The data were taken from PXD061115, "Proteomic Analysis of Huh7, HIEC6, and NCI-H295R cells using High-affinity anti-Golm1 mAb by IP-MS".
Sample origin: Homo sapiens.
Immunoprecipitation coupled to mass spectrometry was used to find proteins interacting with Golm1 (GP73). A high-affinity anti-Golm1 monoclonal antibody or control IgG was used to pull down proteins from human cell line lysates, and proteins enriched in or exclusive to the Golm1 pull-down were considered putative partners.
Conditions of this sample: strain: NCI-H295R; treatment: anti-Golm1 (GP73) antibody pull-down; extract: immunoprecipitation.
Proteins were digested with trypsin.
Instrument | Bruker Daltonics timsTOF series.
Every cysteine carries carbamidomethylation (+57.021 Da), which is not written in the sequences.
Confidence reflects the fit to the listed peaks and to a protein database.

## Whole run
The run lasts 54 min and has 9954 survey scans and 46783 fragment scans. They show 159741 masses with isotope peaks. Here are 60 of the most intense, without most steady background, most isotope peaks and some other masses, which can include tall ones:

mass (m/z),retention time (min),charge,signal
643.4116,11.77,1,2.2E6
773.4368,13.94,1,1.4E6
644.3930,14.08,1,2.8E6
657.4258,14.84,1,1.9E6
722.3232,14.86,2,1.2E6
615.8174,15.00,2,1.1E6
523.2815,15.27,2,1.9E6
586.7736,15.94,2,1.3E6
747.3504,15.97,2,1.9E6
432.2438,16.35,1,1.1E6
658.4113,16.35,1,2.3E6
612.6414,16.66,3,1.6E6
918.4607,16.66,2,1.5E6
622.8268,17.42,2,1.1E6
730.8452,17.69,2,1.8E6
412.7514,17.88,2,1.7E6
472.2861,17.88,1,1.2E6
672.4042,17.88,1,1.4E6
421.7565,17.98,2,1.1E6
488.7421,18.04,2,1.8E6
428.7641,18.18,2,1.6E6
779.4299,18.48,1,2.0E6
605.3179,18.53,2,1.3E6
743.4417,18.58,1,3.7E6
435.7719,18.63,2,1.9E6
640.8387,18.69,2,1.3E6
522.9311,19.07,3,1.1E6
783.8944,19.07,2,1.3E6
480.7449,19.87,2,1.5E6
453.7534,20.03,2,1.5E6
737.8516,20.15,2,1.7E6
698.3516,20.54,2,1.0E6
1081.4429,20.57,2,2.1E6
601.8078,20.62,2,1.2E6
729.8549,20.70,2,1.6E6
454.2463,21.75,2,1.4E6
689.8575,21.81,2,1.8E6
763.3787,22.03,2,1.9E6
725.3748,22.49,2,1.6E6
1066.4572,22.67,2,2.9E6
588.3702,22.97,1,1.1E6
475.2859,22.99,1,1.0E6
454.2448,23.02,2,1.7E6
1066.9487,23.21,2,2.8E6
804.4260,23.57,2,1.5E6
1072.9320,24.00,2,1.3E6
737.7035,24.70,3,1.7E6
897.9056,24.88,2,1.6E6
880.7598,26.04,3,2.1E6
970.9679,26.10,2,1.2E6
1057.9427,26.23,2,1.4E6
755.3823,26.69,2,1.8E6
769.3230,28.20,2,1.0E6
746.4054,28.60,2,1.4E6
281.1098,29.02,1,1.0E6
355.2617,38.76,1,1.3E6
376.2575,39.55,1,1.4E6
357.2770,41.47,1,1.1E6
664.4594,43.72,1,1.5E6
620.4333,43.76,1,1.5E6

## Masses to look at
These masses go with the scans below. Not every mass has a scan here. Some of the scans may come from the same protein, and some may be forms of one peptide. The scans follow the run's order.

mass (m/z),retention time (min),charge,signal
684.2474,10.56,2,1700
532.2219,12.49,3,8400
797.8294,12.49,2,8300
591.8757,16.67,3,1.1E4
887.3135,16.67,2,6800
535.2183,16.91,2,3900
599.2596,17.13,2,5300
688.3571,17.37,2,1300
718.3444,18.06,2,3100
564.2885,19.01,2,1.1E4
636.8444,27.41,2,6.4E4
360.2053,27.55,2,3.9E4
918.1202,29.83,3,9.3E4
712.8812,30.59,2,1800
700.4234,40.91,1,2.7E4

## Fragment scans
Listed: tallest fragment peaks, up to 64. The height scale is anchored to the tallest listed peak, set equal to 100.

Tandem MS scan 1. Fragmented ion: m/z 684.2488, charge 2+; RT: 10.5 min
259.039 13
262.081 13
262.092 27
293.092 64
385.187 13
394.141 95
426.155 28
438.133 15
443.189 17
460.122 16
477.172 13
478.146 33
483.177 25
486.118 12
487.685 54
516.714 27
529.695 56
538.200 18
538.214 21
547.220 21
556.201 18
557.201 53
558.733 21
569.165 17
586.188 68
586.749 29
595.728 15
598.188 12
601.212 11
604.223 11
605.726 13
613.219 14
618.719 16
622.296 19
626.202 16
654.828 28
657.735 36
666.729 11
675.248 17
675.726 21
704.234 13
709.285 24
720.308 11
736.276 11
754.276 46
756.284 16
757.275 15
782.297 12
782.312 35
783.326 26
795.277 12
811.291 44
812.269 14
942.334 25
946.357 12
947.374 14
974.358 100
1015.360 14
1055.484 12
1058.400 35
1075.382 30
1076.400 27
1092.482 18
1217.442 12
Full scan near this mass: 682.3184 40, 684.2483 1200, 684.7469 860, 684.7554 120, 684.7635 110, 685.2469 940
Peak labels: 293.092: y2 +CN, 394.141: y3 +T, 557.201: y4 +Y, 782.312: y7 +PAG, 942.334: y8 +C, 426.155: b3 +QHC, 586.188: b4 +C, 754.276: b6 +PA, 811.291: b7 +G, 974.358: b8 +Y, 487.685: b8 2+, 538.214: b9 2+ +T, 569.165: b4-NH3, 736.276: b6-H2O, 1058.400: b9-NH3, 529.695: b9-NH3 2+, 1217.442: b10-H2O, 675.248: precursor-H2O 2+, 675.726: precursor-NH3 2+
Best candidate: QHCCPAGYTCN (0.98)

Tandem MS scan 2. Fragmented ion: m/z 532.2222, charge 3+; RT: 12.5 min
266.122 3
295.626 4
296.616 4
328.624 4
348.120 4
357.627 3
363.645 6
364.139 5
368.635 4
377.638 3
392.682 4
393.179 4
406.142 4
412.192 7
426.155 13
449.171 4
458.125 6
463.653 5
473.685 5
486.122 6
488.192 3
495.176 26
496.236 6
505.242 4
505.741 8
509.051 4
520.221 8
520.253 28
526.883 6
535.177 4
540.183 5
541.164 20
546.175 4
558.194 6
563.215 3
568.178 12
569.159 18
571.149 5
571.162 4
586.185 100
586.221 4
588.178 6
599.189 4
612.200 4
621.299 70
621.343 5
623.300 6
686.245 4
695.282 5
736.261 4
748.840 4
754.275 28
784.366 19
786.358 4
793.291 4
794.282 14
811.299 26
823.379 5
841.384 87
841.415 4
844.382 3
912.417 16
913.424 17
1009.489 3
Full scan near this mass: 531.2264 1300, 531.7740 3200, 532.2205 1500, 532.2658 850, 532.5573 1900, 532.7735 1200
Compared with scan 1, the neutral mass is about 227.16 Da heavier. Recurring here: scan 1's b3, b4, b6 and b7. Shifted by that mass: scan 1's y2 to 520.253 (y4 here), y3 to 621.299 (y5 here), y4 to 784.366 (y6 here), y7 to 1009.489 (y9 here).
Peak labels: 520.253: y4, 621.299: y5 +T, 784.366: y6 +Y, 392.682: y6 2+, 841.384: y7 +G, 912.417: y8 +A, 1009.489: y9 +P, 505.242: y9 2+, 266.122: b2 +QH, 426.155: b3 +C, 586.185: b4 +C, 754.275: b6 +PA, 377.638: b6 2+, 811.299: b7 +G, 823.379: y7-H2O, 412.192: y7-H2O 2+, 496.236: y9-H2O 2+, 568.178: b4-H2O, 569.159: b4-NH3, 736.261: b6-H2O, 368.635: b6-H2O 2+, 793.291: b7-H2O, 794.282: b7-NH3, 558.194: a4, 393.179: int. AGYT, 458.125: int. HCC, 913.424: y8 isotope
Best candidate: QHCCPAGYTCNVK (0.99)

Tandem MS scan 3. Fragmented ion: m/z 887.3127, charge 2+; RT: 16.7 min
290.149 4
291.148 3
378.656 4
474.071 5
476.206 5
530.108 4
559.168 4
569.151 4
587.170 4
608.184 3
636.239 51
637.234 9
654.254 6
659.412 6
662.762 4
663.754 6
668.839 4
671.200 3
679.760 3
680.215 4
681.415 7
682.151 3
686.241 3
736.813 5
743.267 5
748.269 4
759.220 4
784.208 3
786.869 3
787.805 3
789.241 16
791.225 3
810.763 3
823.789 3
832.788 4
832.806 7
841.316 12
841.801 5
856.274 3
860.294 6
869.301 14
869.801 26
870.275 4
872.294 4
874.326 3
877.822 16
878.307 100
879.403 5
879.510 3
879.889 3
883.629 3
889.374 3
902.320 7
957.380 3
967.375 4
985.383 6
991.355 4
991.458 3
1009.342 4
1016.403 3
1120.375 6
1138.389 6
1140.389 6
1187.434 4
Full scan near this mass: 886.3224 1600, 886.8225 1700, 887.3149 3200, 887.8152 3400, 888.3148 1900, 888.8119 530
Peak labels: 290.149: y2 +DR, 476.206: y4 +AD, 636.239: y5 +C, 789.241: y6 +E[Cation:Al], 902.320: y7 +L, 662.762: y11 2+, 587.170: b4, 759.220: b6 +GD, 872.294: b7 +L, 985.383: b8 +L, 1138.389: b9 +E[Cation:Al], 654.254: y11-NH3 2+, 569.151: b4-H2O, 967.375: b8-H2O, 1120.375: b9-H2O, 878.307: precursor-H2O 2+
Best candidate: ECCHGDLLECADDR + an aluminium ion in place of three protons (+23.958 Da) (site open) (0.90)

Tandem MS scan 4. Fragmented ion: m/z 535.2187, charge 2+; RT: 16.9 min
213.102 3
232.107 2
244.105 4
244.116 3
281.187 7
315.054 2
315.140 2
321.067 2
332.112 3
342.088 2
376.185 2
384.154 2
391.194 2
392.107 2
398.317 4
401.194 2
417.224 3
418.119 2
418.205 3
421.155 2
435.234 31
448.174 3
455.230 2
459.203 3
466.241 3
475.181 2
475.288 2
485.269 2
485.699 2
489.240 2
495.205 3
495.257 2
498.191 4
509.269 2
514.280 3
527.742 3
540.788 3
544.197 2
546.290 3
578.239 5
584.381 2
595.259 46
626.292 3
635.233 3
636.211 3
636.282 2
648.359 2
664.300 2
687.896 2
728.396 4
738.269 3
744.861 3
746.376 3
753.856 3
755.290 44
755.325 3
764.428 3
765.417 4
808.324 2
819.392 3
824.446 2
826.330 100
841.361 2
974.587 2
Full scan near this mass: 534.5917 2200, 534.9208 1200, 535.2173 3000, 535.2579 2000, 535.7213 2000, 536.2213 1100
Peak labels: 435.234: y3 +PYR, 595.259: y4 +C, 755.290: y5 +C, 826.330: y6 +A, 244.105: b2 +GW, 315.140: b3 +A, 475.181: b4 +C, 417.224: y3-H2O, 418.205: y3-NH3, 578.239: y4-NH3, 738.269: y5-NH3, 498.191: y7-NH3 2+, 321.067: int. CC, 418.119: int. CCP
Best candidate: GWACCPYR (0.98)

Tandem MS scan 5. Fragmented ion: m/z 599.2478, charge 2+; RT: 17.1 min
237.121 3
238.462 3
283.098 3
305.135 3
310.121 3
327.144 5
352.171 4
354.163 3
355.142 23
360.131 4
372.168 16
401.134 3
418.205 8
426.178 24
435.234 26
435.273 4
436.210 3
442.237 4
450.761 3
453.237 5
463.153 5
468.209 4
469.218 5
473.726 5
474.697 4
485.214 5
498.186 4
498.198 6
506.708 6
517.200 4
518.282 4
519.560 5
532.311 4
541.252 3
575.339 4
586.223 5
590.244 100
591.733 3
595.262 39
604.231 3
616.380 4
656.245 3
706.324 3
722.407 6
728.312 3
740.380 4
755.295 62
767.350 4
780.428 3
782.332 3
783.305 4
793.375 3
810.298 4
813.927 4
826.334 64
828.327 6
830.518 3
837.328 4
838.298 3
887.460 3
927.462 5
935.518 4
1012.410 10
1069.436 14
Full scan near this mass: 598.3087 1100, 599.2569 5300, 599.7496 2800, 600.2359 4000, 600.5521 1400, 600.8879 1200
Compared with scan 4, the neutral mass is about 128.06 Da heavier. Recurring here: that scan's y3, y4, y5 and y6. Shifted by that mass: scan 4's b2 to 372.168 (b3 here).
Peak labels: 435.234: y3 +PYR, 595.262: y4 +C, 755.295: y5 +C, 826.334: y6 +A, 1012.410: y7 +W, 506.708: y7 2+, 1069.436: y8 +G, 372.168: b3 +QGW, 418.205: y3-NH3, 498.198: y7-NH3 2+, 355.142: b3-NH3, 426.178: b4-NH3, 590.244: precursor-H2O 2+
Best candidate: QGWACCPYR (0.99)

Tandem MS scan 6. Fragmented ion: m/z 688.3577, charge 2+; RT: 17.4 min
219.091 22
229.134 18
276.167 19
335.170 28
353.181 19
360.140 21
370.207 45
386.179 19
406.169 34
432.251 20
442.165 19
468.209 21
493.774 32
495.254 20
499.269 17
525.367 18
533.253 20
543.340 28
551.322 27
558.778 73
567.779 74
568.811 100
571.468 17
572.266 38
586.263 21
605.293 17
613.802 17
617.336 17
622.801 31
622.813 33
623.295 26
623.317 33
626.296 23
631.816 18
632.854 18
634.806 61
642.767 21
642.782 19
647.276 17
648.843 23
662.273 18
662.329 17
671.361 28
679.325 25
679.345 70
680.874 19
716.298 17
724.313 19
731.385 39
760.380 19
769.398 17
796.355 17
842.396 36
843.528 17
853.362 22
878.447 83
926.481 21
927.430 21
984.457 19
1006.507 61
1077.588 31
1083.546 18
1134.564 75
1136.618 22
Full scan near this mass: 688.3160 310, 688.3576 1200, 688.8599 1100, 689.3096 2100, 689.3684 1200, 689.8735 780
Peak labels: 617.336: y5, 731.385: y6 +N, 878.447: y7 +F, 1006.507: y8 +Q, 1134.564: y9 +Q, 567.779: y9 2+, 631.816: y10 2+ +Q, 370.207: b3 +LQQ, 276.167: y2-H2O, 558.778: y9-H2O 2+, 622.813: y10-H2O 2+, 623.295: y10-NH3 2+, 353.181: b3-NH3, 533.253: b9-NH3 2+, 679.345: precursor-H2O 2+, 623.317: y10-H2O 2+ isotope
Best candidate: LQQQFNSHVFK (0.99)

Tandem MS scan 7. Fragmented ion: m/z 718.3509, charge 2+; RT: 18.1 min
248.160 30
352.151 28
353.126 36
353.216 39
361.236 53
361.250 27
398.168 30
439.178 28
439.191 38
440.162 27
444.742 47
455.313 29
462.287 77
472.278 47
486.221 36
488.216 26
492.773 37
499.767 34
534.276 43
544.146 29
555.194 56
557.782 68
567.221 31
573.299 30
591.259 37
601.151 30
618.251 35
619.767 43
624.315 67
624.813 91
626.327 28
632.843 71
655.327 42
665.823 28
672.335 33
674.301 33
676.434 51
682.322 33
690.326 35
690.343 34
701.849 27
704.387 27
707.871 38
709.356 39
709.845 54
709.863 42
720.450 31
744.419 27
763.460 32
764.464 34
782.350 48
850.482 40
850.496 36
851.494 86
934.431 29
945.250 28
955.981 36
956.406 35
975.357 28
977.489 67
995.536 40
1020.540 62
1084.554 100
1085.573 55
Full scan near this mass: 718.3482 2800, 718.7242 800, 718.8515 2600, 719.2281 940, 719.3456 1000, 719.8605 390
Peak labels: 248.160: y2 +TK, 361.250: y3 +L, 462.287: y4 +T, 676.434: y6 +TL, 763.460: y7 +S, 850.482: y8 +S, 1084.554: y10 +SM[Oxidation], 624.315: y11 2+ +Y, 352.151: b3 +STY, 439.178: b4 +S, 534.276: y10-NH3 2+, 665.823: y12-H2O 2+, 956.406: b9-H2O, 709.356: precursor-H2O 2+, 709.845: precursor-NH3 2+, 624.813: y11 2+ isotope, 709.863: precursor-H2O 2+ isotope
Best candidate: STYSM[Oxidation]SSTLTLTK (0.99)

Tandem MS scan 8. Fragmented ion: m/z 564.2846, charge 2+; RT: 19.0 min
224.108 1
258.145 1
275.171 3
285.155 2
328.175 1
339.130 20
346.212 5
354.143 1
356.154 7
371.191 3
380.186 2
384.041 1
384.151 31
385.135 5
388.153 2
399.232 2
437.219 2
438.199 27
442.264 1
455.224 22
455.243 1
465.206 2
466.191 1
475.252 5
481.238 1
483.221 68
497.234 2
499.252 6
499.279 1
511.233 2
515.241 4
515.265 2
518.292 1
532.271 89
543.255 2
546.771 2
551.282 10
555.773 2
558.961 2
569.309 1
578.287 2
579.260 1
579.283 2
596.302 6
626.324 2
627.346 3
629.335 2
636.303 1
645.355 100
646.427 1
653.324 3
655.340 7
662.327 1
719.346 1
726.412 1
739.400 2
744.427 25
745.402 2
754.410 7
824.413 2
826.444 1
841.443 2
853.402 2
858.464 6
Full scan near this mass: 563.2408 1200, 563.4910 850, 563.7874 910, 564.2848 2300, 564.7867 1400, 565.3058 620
Peak labels: 275.171: y2 +QK, 346.212: y3 +A, 475.252: y4 +E, 258.145: y2-NH3
Best candidate: AAFTGTTEAQK selected as M+3 (0.45)

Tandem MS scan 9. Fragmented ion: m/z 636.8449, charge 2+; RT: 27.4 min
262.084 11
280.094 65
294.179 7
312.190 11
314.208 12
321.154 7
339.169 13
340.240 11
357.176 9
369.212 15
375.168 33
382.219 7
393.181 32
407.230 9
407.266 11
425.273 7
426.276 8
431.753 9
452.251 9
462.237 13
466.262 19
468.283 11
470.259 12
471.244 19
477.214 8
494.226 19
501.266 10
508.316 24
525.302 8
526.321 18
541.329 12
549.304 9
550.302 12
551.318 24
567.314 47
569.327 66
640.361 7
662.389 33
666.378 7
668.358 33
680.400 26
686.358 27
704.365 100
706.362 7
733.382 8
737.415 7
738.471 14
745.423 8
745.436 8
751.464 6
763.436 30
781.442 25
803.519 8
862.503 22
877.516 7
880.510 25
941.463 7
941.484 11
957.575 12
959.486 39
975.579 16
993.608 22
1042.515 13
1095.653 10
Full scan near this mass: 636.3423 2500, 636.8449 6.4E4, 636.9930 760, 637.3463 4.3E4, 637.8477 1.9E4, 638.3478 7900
Peak labels: 280.094: y2 +TC, 393.181: y3 +L, 494.226: y4 +T, 959.486: y9, 314.208: b3 +LVT, 666.378: b7, 880.510: b9 +LT, 993.608: b10 +L, 262.084: y2-H2O, 375.168: y3-H2O, 941.484: y9-H2O, 1042.515: y10-H2O, 862.503: b9-H2O, 975.579: b10-H2O, 369.212: int. TPGL, 466.262: int. PTPGL, 567.314: int. PTPGLT
Best candidate: LVTPTPGLTLTC (0.80)

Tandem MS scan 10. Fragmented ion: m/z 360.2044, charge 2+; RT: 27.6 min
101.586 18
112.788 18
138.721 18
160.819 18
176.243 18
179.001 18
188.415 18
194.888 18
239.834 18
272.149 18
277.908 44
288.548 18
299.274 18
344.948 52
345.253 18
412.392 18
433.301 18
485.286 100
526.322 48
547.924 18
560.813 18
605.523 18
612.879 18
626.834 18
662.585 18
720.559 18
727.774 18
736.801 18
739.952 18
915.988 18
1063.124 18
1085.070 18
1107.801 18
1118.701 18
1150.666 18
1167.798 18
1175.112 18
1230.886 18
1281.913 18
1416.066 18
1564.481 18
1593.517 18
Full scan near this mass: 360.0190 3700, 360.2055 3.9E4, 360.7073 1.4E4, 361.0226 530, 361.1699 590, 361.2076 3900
Peak labels: -
Best candidate: no confident match

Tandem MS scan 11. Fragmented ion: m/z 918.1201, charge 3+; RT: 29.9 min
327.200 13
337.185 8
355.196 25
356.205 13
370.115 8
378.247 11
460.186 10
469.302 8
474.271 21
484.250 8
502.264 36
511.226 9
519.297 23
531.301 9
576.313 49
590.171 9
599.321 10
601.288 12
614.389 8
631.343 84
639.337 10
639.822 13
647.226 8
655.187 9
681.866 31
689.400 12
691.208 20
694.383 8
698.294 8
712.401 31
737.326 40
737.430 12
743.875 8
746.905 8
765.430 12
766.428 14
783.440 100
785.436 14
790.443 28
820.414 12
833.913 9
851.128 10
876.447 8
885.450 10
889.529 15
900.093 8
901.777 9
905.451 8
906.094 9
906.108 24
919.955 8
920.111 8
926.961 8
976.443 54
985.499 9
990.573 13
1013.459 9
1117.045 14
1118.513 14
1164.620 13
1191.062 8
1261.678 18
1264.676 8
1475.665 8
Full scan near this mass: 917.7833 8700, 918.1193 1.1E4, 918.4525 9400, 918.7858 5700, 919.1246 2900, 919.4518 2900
Peak labels: 519.297: y4, 576.313: y5 +G, 689.400: y6 +L, 790.443: y7 +T, 889.529: y8 +V, 990.573: y9 +T, 1164.620: y11 +SS, 926.961: y18 2+, 502.264: y4-NH3, 601.288: b6-H2O
Best candidate: TAPSVYPLAPGCGDTTSSTVTLGCLVK (0.90)

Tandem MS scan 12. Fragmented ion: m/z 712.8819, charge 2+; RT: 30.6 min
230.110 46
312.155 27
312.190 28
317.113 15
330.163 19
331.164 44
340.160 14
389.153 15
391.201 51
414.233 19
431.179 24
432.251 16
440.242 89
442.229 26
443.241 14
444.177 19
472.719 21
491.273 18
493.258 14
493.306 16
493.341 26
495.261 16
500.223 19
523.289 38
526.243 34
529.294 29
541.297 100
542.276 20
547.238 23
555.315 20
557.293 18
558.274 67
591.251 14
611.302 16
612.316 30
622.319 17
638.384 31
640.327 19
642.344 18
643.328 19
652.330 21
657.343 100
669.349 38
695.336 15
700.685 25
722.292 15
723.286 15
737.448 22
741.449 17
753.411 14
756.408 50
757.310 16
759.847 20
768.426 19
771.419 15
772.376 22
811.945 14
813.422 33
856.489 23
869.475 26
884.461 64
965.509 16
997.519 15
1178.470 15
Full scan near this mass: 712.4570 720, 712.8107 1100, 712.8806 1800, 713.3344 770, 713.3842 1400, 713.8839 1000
Peak labels: 230.110: y2 +PN, 331.164: y3 +T, 541.297: y5 +PL, 669.349: y7 +GA, 768.426: y8 +V, 330.163: b3 +DTI, 443.241: b4 +I, 558.274: b5 +D, 657.343: b6 +V, 756.408: b7 +V, 813.422: b8 +G, 884.461: b9 +A, 523.289: y5-H2O, 652.330: y7-NH3, 965.509: y10-NH3, 312.155: b3-H2O, 312.190: int. PLT
Best candidate: DTIIDVVGAPLTPN (0.99)

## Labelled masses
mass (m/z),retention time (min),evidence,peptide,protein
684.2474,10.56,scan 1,QHCCPAGYTCN,GRN
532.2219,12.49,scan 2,QHCCPAGYTCNVK,GRN
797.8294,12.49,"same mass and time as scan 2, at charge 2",QHCCPAGYTCNVK,GRN
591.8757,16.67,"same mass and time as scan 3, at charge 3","ECCHGDLLECADDR, carrying an aluminium ion in place of three protons (+23.958 Da) at an undetermined site","ALB of Bos taurus, a contaminant"
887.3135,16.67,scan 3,"ECCHGDLLECADDR plus an aluminium ion in place of three protons (+23.958 Da), site not determined","ALB of Bos taurus, a contaminant"
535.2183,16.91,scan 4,GWACCPYR,GRN
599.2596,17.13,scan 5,QGWACCPYR,GRN
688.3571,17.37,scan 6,LQQQFNSHVFK,MYO5B
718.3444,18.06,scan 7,STYSM[Oxidation]SSTLTLTK,-
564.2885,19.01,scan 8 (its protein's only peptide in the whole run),AAFTGTTEAQK selected as M+3 (only a guess),"SPATA31D1, if the peptide is right (rests on one peptide)"
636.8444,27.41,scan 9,LVTPTPGLTLTC (uncertain),-
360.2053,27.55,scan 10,no label,-
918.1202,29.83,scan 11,TAPSVYPLAPGCGDTTSSTVTLGCLVK,-
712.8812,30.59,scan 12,DTIIDVVGAPLTPN,DMAP1
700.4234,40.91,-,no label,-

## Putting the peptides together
- Scans 1, 2, 4 and 5: 4 peptides of Progranulin (GRN, P28799). These scans cover residues 479-491 and 539-547 of its 593 residues.